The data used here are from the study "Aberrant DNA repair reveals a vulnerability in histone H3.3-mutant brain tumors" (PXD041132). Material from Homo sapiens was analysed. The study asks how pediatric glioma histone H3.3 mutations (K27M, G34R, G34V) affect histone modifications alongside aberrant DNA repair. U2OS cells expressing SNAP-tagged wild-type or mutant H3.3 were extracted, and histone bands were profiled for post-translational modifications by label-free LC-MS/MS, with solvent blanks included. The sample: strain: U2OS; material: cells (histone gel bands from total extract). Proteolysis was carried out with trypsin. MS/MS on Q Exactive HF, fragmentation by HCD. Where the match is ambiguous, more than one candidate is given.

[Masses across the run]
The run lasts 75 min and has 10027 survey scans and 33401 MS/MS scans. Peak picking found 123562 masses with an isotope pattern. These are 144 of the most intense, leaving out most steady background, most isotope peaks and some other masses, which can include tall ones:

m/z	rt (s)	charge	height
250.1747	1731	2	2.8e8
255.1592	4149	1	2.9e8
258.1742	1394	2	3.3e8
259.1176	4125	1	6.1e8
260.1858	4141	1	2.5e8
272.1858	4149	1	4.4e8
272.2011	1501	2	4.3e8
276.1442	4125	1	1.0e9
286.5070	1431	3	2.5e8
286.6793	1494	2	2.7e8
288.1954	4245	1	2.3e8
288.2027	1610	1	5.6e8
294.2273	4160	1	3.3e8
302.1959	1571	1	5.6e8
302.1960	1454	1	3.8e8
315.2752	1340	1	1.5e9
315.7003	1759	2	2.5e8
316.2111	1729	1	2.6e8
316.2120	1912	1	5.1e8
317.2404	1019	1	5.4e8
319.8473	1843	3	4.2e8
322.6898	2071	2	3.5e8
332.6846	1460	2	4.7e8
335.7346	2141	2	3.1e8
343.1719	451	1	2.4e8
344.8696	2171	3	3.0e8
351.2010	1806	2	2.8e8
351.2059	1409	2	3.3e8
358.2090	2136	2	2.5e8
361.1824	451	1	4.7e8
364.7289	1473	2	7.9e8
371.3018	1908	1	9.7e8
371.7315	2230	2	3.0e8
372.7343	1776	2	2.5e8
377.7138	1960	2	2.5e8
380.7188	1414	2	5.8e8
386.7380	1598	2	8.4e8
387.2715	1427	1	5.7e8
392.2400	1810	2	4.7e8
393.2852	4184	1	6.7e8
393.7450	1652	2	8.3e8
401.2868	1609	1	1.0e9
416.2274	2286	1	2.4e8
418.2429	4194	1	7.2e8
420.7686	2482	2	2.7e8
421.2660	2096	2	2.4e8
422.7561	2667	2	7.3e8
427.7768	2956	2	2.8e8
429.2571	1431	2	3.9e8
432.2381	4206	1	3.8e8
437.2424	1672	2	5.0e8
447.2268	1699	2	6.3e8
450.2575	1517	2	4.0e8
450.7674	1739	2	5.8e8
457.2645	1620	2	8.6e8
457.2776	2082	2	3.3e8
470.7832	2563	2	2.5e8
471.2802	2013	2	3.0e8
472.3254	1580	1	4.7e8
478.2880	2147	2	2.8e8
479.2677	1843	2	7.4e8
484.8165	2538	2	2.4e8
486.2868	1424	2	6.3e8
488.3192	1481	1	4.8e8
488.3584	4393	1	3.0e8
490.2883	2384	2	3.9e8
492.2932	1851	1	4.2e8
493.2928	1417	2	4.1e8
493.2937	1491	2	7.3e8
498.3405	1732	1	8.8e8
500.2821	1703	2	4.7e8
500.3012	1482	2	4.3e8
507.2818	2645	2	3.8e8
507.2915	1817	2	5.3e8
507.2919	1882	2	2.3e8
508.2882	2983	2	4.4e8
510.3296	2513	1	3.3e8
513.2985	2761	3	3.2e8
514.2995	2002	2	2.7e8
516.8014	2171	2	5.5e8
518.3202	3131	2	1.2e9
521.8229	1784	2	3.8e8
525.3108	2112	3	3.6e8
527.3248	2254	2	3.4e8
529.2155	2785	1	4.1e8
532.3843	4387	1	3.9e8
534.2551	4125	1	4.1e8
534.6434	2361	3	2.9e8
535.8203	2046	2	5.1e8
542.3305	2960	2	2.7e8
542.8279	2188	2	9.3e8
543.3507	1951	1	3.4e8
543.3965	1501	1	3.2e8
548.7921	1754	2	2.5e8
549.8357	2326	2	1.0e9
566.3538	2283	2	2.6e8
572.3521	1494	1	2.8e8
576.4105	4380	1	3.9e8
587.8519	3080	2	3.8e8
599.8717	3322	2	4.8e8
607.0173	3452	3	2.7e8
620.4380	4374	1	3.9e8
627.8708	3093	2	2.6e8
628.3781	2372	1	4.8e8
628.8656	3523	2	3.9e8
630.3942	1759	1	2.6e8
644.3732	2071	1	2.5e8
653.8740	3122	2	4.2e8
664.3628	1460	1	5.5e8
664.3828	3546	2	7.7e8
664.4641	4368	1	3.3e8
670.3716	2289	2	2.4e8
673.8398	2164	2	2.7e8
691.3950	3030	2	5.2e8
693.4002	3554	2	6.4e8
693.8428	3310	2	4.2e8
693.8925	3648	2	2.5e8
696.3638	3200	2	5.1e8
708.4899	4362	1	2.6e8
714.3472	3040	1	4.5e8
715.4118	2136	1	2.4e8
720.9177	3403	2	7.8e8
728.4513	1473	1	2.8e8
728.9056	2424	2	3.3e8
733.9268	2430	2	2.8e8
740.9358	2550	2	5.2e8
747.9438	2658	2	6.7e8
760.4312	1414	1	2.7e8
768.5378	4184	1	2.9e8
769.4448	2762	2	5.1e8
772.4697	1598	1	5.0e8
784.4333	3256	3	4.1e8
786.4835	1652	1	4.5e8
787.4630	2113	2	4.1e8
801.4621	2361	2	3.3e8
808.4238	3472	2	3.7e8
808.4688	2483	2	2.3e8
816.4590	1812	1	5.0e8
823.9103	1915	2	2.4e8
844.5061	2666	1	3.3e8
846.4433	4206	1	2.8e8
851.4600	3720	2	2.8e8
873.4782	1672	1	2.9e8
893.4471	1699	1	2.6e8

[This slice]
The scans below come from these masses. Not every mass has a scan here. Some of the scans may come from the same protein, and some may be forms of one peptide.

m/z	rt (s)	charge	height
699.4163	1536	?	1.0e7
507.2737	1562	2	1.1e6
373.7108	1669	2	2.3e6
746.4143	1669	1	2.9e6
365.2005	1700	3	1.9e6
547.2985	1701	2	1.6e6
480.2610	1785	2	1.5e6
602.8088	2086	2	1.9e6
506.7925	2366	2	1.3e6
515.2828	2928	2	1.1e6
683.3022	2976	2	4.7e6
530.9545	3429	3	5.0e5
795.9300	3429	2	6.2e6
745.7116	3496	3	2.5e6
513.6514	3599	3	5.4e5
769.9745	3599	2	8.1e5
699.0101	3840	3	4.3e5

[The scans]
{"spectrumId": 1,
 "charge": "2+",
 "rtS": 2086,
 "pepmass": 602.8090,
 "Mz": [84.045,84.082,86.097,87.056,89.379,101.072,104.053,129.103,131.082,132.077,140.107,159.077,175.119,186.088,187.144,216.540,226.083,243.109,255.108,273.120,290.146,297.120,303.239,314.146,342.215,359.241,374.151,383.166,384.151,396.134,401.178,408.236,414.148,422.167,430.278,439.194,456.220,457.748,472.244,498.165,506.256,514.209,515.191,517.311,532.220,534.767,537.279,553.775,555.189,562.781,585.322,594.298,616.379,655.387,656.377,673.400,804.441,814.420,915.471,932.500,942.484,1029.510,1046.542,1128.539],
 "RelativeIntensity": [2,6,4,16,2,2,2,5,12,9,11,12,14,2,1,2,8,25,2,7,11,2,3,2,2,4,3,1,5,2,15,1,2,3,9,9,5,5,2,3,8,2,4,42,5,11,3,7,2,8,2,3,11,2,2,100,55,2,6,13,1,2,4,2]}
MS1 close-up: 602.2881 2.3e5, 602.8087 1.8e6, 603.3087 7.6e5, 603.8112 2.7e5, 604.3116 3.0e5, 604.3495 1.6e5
Ions assigned:
175.119: y1 +R
359.241: y2 +K(prop)
430.278: y3 +A
517.311: y4 +S
616.379: y5 +V
673.400: y6 +G
804.441: y7 +M
932.500: y8 +Q
1046.542: y9 +N
159.077: b2 +SA
273.120: b3 +N
401.178: b4 +Q
532.220: b5 +M
342.215: y2-NH3
655.387: y6-H2O
656.377: y6-NH3
915.471: y8-NH3
457.748: y8-H2O 2+
1029.510: y9-NH3
255.108: b3-H2O
383.166: b4-H2O
384.151: b4-NH3
514.209: b5-H2O
515.191: b5-NH3
131.082: a2
594.298: precursor-NH3 2+
186.088: AN internal
243.109: NQ internal
314.146: ANQ internal
374.151: NQM internal
84.045: imm(Q-NH3)
87.056: imm(N)
101.072: imm(Q)
104.053: imm(M)
Leading candidate: SANQMGVSAK(prop)R
Match probability: 0.90
From: Mediator of RNA polymerase II transcription subunit 27 (MED27, Q6P2C8)

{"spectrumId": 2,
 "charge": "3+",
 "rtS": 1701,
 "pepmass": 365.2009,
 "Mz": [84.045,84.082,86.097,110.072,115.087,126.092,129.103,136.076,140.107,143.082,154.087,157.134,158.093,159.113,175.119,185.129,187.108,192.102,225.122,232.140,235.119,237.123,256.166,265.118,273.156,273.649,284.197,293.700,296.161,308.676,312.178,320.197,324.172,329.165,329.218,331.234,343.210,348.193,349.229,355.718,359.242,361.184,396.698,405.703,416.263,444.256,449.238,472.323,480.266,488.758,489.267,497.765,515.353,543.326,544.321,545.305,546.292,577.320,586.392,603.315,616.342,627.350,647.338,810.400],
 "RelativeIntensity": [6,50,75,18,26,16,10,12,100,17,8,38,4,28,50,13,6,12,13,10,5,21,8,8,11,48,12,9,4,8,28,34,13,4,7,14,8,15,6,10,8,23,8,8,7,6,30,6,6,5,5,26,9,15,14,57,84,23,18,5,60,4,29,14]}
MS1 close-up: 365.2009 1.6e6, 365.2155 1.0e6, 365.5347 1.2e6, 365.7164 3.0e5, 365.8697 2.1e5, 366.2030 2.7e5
Ions assigned:
175.119: y1 +R
312.178: y2 +H
449.238: y3 +H
225.122: y3 2+
546.292: y4 +P
273.649: y4 2+
647.338: y5 +T
324.172: y5 2+
810.400: y6 +Y
405.703: y6 2+
497.765: y7 2+ +K(prop)
284.197: b2 +VK(prop)
158.093: y1-NH3
396.698: y6-H2O 2+
488.758: y7-H2O 2+
627.350: b5-H2O
110.072: imm(H)
136.076: imm(Y)
Leading candidate: VK(prop)YTPHHR
Match probability: 0.90
From: Glutamine--tRNA ligase (QARS1, P47897)

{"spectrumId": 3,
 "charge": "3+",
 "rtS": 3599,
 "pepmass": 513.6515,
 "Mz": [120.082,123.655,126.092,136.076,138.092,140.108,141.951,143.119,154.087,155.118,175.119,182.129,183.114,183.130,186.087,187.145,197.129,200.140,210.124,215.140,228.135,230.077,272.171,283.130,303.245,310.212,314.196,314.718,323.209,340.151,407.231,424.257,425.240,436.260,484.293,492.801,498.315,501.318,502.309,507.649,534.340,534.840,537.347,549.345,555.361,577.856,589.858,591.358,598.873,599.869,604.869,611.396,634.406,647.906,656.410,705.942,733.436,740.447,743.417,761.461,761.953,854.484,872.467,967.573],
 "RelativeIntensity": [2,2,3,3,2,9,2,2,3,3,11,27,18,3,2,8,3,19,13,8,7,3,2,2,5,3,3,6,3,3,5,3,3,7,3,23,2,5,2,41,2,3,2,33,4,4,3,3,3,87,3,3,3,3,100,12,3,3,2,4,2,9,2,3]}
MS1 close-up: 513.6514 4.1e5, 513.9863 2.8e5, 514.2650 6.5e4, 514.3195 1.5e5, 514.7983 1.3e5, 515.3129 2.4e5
Ions assigned:
175.119: y1 +R
314.718: y4 2+ +LK(prop)R
436.260: y6 2+ +NE
492.801: y7 2+ +L
549.345: y8 2+ +L
599.869: y9 2+ +T
656.410: y10 2+ +I
705.942: y11 2+ +V
228.135: b2 +QV
604.869: b10 2+
314.196: y2-NH3
498.315: y3-NH3
611.396: y4-NH3
740.447: y5-NH3
854.484: y6-NH3
967.573: y7-NH3
484.293: y7-NH3 2+
591.358: y9-NH3 2+
210.124: b2-H2O
323.209: b3-H2O
424.257: b4-H2O
425.240: b4-NH3
200.140: a2
507.649: precursor-H2O 3+
187.145: IT-CO internal
197.129: IT-H2O internal
215.140: IT internal
Leading candidate: QVITLLNELK(prop)RR
Match probability: 0.90
From: 3-ketoacyl-CoA thiolase, peroxisomal (ACAA1, P09110)

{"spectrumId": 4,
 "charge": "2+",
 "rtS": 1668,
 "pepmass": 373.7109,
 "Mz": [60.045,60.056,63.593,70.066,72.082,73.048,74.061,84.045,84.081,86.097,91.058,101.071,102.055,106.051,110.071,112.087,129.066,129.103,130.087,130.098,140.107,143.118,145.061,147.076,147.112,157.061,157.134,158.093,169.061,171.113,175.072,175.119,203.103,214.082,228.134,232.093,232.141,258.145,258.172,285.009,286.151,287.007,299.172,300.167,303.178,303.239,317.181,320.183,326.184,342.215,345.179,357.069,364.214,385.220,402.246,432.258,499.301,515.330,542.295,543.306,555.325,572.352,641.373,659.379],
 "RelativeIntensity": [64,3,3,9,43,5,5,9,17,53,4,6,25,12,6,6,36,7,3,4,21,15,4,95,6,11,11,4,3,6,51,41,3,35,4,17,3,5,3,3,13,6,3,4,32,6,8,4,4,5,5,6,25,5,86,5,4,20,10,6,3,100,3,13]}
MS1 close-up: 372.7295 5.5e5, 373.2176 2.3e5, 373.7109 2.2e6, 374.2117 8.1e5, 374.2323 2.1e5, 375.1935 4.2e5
Ions assigned:
175.119: y1 +R
303.178: y2 +Q
402.246: y3 +V
515.330: y4 +L
258.172: y4 2+
572.352: y5 +G
659.379: y6 +S
175.072: b2 +SS
232.093: b3 +G
345.179: b4 +L
158.093: y1-NH3
286.151: y2-NH3
385.220: y3-NH3
555.325: y5-NH3
641.373: y6-H2O
157.061: b2-H2O
214.082: b3-H2O
60.045: a1
147.076: a2
317.181: a4
143.118: GL-CO internal
145.061: SG internal
171.113: GL internal
228.134: VQ internal
258.145: SGL internal
72.082: imm(V)
84.045: imm(Q-NH3)
86.097: imm(L/I)
101.071: imm(Q)
112.087: imm(R-NH3)
Leading candidate: SSGLVQR
Match probability: 0.99
From: Golgi phosphoprotein 3 (GOLPH3, Q9H4A6)

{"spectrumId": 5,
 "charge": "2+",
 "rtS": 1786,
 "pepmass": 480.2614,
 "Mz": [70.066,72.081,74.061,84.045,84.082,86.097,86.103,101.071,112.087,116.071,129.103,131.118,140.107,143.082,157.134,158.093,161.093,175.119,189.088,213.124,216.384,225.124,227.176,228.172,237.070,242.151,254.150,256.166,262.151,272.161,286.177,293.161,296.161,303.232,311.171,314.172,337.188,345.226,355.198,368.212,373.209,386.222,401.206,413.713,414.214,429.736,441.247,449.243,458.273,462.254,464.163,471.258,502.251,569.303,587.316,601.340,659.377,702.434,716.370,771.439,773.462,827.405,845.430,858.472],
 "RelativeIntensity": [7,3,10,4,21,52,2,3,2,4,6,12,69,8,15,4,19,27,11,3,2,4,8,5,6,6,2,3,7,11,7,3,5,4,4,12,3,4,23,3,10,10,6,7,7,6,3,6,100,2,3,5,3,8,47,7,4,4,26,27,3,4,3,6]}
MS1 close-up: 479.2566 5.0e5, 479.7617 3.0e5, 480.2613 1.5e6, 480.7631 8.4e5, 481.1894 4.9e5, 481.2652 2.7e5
Ions assigned:
175.119: y1 +R
262.151: y2 +S
458.273: y4 +PV
587.316: y5 +E
771.439: y6 +K(prop)
386.222: y6 2+
858.472: y7 +S
429.736: y7 2+
189.088: b2 +TS
373.209: b3 +K(prop)
502.251: b4 +E
158.093: y1-NH3
441.247: y4-NH3
569.303: y5-H2O
355.198: b3-H2O
74.061: a1
161.093: a2
471.258: precursor-H2O 2+
254.150: SK(prop)-H2O internal
272.161: SK(prop) internal
286.177: K(prop)E-CO internal
296.161: K(prop)E-H2O internal
314.172: K(prop)E internal
401.206: SK(prop)E internal
70.066: imm(P)
72.081: imm(V)
84.045: imm(E-H2O)
112.087: imm(R-NH3)
Leading candidate: TSK(prop)EPVSR
Match probability: 0.90
From: AP-2 complex subunit alpha-1 (AP2A1, O95782)

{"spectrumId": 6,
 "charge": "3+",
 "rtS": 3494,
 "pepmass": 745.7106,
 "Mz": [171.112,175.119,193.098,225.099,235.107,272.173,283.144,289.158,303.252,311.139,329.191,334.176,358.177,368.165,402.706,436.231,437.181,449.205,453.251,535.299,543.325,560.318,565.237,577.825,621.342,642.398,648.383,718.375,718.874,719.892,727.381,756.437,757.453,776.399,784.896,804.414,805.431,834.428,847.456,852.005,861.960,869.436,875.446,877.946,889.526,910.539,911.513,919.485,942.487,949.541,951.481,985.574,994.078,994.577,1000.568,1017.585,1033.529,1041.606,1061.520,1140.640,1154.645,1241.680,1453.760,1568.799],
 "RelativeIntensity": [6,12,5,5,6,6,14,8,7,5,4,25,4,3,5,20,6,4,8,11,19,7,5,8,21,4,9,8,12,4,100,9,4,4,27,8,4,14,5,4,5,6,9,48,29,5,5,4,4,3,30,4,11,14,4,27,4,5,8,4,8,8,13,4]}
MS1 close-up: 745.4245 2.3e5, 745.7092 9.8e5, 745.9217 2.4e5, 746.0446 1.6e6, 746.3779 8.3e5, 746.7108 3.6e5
Ions assigned:
175.119: y1 +R
436.231: y3 +FN
535.299: y4 +V
648.383: y5 +L
889.526: y7 +GK(prop)
1017.585: y8 +Q
1154.645: y9 +H
577.825: y9 2+
1241.680: y10 +S
621.342: y10 2+
1453.760: y12 +PD
727.381: y12 2+
784.896: y13 2+ +D
834.428: y14 2+ +V
877.946: y15 2+ +S
951.481: y16 2+ +F
1061.520: y18 2+ +GY
171.112: b2 +LG
334.176: b3 +Y
1000.568: y8-NH3
718.375: y12-H2O 2+
718.874: y12-NH3 2+
869.436: y15-NH3 2+
225.099: SH internal
235.107: FS internal
283.144: YF-CO internal
311.139: YF internal
437.181: PDSH internal
449.205: FSVD internal
565.237: PDSHQ internal
Leading candidate: LGYFSVDPDSHQGK(prop)LVFNR
Match probability: 0.85
From: Glutamine--tRNA ligase (QARS1, P47897)

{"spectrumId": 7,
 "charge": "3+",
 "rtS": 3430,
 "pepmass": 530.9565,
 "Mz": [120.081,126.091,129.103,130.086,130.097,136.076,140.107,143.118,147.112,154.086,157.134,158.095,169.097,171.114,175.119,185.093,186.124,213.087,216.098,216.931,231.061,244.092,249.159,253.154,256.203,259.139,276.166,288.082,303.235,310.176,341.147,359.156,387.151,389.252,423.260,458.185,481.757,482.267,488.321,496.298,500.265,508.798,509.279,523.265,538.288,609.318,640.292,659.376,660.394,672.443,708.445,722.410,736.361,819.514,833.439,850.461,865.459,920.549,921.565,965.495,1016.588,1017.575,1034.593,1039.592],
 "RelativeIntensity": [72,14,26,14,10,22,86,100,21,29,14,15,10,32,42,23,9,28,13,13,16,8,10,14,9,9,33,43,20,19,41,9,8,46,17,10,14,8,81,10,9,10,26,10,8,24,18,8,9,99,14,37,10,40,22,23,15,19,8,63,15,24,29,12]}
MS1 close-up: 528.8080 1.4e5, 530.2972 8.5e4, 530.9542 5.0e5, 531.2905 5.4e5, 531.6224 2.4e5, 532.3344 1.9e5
Ions assigned:
175.119: y1 +R
276.166: y2 +T
389.252: y3 +L
488.321: y4 +V
672.443: y5 +K(prop)
819.514: y6 +F
920.549: y7 +T
1034.593: y8 +N
171.114: b2 +AV
458.185: b5 +DDG
158.095: y1-NH3
259.139: y2-NH3
186.124: y3-H2O 2+
1016.588: y8-H2O
1017.575: y8-NH3
508.798: y8-H2O 2+
143.118: a2
216.098: NT internal
231.061: DD internal
288.082: DDG internal
387.151: VDDG internal
120.081: imm(F)
Leading candidate: AVDDGVNTFK(prop)VLTR
Match probability: 0.90
From: T-complex protein 1 subunit theta (CCT8, P50990)

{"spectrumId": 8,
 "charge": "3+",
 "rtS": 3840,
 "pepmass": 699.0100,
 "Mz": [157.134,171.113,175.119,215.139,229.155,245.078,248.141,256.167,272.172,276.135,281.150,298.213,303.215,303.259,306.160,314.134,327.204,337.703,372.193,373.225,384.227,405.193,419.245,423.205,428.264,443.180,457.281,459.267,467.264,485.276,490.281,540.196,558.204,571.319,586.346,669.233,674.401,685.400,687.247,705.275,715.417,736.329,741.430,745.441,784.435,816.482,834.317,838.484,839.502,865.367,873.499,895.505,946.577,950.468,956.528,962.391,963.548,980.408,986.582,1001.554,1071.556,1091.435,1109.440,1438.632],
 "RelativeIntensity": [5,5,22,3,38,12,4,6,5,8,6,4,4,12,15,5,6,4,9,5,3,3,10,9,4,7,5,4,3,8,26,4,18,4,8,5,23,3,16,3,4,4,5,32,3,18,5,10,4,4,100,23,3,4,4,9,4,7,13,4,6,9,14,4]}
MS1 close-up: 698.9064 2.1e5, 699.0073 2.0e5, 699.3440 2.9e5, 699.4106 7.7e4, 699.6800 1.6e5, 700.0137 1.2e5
Ions assigned:
175.119: y1 +R
306.160: y2 +M
419.245: y3 +L
490.281: y4 +A
674.401: y5 +K(prop)
337.703: y5 2+
745.441: y6 +A
373.225: y6 2+
816.482: y7 +A
873.499: y8 +G
986.582: y9 +I
276.135: b2 +QF
423.205: b3 +F
736.329: b6 +PTD
865.367: b7 +E
980.408: b8 +D
1109.440: b9 +E
485.276: y9-NH3 2+
405.193: b3-H2O
962.391: b8-H2O
1091.435: b9-H2O
248.141: a2
171.113: IG internal
245.078: DE internal
256.167: AK(prop) internal
314.134: PTD internal
327.204: AAK(prop) internal
384.227: GAAK(prop) internal
443.180: PTDE internal
558.204: PTDED internal
687.247: PTDEDE internal
Leading candidate: QFFPTDEDEIGAAK(prop)ALMR
Match probability: 0.90
From: Prolyl 4-hydroxylase subunit alpha-2 (P4HA2, O15460)

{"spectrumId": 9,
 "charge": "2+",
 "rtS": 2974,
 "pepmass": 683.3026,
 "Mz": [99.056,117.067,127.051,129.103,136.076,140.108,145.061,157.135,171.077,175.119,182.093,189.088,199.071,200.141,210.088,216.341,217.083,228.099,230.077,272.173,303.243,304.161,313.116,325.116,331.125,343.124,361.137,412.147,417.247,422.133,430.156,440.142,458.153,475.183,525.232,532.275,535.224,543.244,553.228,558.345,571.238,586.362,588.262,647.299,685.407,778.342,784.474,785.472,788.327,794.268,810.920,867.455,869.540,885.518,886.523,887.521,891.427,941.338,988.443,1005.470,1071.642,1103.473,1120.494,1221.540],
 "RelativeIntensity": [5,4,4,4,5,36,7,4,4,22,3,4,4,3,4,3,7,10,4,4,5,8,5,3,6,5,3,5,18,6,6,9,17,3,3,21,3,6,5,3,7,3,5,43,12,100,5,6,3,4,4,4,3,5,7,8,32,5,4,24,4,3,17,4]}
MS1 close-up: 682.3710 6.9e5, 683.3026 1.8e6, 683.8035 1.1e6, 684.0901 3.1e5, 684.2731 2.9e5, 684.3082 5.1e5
Ions assigned:
175.119: y1 +R
304.161: y2 +E
417.247: y3 +I
532.275: y4 +D
647.299: y5 +D
778.342: y6 +M
891.427: y7 +L
1005.470: y8 +N
1120.494: y9 +D
1221.540: y10 +T
145.061: b2 +GS
361.137: b4 +TD
475.183: b5 +N
588.262: b6 +L
988.443: y8-NH3
1103.473: y9-NH3
127.051: b2-H2O
228.099: b3-H2O
343.124: b4-H2O
458.153: b5-NH3
571.238: b6-NH3
117.067: a2
171.077: ST-H2O internal
189.088: ST internal
199.071: TD-H2O internal
217.083: TD internal
230.077: DN internal
313.116: TDN-H2O internal
331.125: TDN internal
Leading candidate: GSTDNLMDDIER
Match probability: 0.99
From: T-complex protein 1 subunit theta (CCT8, P50990)

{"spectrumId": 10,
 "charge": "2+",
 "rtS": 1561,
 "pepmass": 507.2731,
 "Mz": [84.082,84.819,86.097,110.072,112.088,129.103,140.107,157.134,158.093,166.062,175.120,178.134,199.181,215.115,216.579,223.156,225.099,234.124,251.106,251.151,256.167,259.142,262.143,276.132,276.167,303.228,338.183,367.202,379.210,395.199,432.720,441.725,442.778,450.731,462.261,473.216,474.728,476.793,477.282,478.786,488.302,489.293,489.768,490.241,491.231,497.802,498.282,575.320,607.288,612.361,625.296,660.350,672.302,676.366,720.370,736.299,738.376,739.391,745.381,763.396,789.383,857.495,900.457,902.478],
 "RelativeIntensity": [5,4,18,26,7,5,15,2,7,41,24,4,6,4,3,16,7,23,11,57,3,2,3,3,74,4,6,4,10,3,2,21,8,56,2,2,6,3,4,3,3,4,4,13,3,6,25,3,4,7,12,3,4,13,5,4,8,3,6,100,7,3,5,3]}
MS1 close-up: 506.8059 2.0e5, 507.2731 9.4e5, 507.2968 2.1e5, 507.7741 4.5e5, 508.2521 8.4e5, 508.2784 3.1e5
Ions assigned:
175.120: y1 +R
276.167: y2 +T
575.320: y4 +K(prop)D
676.366: y5 +T
763.396: y6 +S
900.457: y7 +H
450.731: y7 2+
251.151: b2 +IH
338.183: b3 +S
738.376: b6 +TK(prop)D
158.093: y1-NH3
259.142: y2-NH3
745.381: y6-H2O
441.725: y7-H2O 2+
720.370: b6-H2O
223.156: a2
225.099: HS internal
86.097: imm(L/I)
110.072: imm(H)
112.088: imm(R-NH3)
Leading candidate: IHSTK(prop)DTR
Match probability: 0.90
From: Tubulin-specific chaperone C (TBCC, Q15814)

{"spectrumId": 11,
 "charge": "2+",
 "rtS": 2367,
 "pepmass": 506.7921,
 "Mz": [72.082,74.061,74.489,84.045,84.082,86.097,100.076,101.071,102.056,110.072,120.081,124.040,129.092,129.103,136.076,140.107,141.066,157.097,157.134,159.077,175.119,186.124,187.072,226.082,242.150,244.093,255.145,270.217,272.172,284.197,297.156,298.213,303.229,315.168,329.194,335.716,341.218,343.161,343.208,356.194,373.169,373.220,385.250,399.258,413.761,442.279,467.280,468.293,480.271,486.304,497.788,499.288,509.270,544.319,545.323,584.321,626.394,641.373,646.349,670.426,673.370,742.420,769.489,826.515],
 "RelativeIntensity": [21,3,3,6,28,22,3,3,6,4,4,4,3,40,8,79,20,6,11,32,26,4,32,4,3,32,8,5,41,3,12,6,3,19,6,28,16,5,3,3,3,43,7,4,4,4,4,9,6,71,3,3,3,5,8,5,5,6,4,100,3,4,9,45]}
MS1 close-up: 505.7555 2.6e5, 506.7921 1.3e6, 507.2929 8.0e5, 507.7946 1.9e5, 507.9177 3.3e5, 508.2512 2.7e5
Ions assigned:
175.119: y1 +R
272.172: y2 +P
373.220: y3 +T
486.304: y4 +L
670.426: y5 +K(prop)
335.716: y5 2+
769.489: y6 +V
385.250: y6 2+
826.515: y7 +G
413.761: y7 2+
187.072: b2 +GE
244.093: b3 +G
343.161: b4 +V
255.145: y2-NH3
356.194: y3-NH3
468.293: y4-H2O
226.082: b3-H2O
509.270: b5-H2O
159.077: a2
315.168: a4
497.788: precursor-H2O 2+
129.103: GV-CO internal
157.097: GV internal
270.217: K(prop)L-CO internal
284.197: VK(prop) internal
298.213: K(prop)L internal
341.218: GVK(prop) internal
399.258: K(prop)LT internal
72.082: imm(V)
74.061: imm(T)
84.045: imm(E-H2O)
86.097: imm(L/I)
102.056: imm(E)
Leading candidate: GEGVK(prop)LTPR
Match probability: 0.90
From: Prolyl 4-hydroxylase subunit alpha-2 (P4HA2, O15460)

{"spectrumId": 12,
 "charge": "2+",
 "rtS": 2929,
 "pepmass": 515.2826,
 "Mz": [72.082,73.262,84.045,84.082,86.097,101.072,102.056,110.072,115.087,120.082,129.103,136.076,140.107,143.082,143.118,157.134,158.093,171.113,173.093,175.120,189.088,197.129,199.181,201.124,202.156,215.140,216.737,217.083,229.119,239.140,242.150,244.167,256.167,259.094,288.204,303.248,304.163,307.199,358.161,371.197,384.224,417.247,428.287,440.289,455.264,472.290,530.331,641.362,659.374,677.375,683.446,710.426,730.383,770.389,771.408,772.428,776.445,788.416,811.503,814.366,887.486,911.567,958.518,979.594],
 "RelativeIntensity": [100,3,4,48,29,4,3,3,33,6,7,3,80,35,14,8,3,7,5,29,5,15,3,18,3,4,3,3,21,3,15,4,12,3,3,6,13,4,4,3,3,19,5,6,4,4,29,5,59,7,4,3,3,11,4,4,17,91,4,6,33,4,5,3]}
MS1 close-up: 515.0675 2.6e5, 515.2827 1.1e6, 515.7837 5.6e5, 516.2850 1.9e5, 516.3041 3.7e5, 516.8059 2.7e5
Ions assigned:
175.120: y1 +R
304.163: y2 +E
417.247: y3 +L
530.331: y4 +L
659.374: y5 +E
788.416: y6 +E
887.486: y7 +V
958.518: y8 +A
143.082: b2 +AA
242.150: b3 +V
371.197: b4 +E
158.093: y1-NH3
641.362: y5-H2O
115.087: a2
143.118: AV-CO internal
171.113: AV internal
201.124: VE-CO internal
229.119: VE internal
259.094: EE internal
358.161: VEE internal
72.082: imm(V)
84.045: imm(E-H2O)
86.097: imm(L/I)
102.056: imm(E)
Leading candidate: AAVEELLER
Match probability: 0.99
From: Tubulin-specific chaperone C (TBCC, Q15814)

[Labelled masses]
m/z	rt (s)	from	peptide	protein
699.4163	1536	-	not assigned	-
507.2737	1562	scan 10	IHSTK(prop)DTR	TBCC
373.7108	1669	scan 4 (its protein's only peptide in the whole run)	SSGLVQR	GOLPH3 (rests on one peptide)
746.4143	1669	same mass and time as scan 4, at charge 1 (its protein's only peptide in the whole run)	SSGLVQR	GOLPH3 (rests on one peptide)
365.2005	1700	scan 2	VK(prop)YTPHHR	QARS1
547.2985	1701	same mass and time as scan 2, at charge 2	VK(prop)YTPHHR	QARS1
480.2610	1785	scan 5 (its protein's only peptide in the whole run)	TSK(prop)EPVSR	AP2A1 (rests on one peptide)
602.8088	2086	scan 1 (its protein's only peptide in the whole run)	SANQMGVSAK(prop)R	MED27 (rests on one peptide)
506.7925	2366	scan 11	GEGVK(prop)LTPR	P4HA2
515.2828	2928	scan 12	AAVEELLER	TBCC
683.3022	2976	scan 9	GSTDNLMDDIER	CCT8
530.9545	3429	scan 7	AVDDGVNTFK(prop)VLTR	CCT8
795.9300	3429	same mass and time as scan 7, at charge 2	AVDDGVNTFK(prop)VLTR	CCT8
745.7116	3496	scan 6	LGYFSVDPDSHQGK(prop)LVFNR	QARS1
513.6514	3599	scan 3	QVITLLNELK(prop)RR	ACAA1
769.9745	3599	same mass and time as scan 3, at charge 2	QVITLLNELK(prop)RR	ACAA1
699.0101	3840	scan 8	QFFPTDEDEIGAAK(prop)ALMR	P4HA2

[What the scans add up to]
- Scans 2 and 6: 2 peptides of Glutamine--tRNA ligase (QARS1, P47897). These scans cover residues 420-427 and 746-764 of its 775 residues.
- Scans 7 and 9: 2 peptides of T-complex protein 1 subunit theta (CCT8, P50990). These scans cover residues 379-404 of its 548 residues.
- Scans 8 and 11: 2 peptides of Prolyl 4-hydroxylase subunit alpha-2 (P4HA2, O15460). These scans cover residues 121-138 and 296-304 of its 535 residues.
- Scans 10 and 12: 2 peptides of Tubulin-specific chaperone C (TBCC, Q15814). These scans cover residues 69-77 and 263-270 of its 346 residues.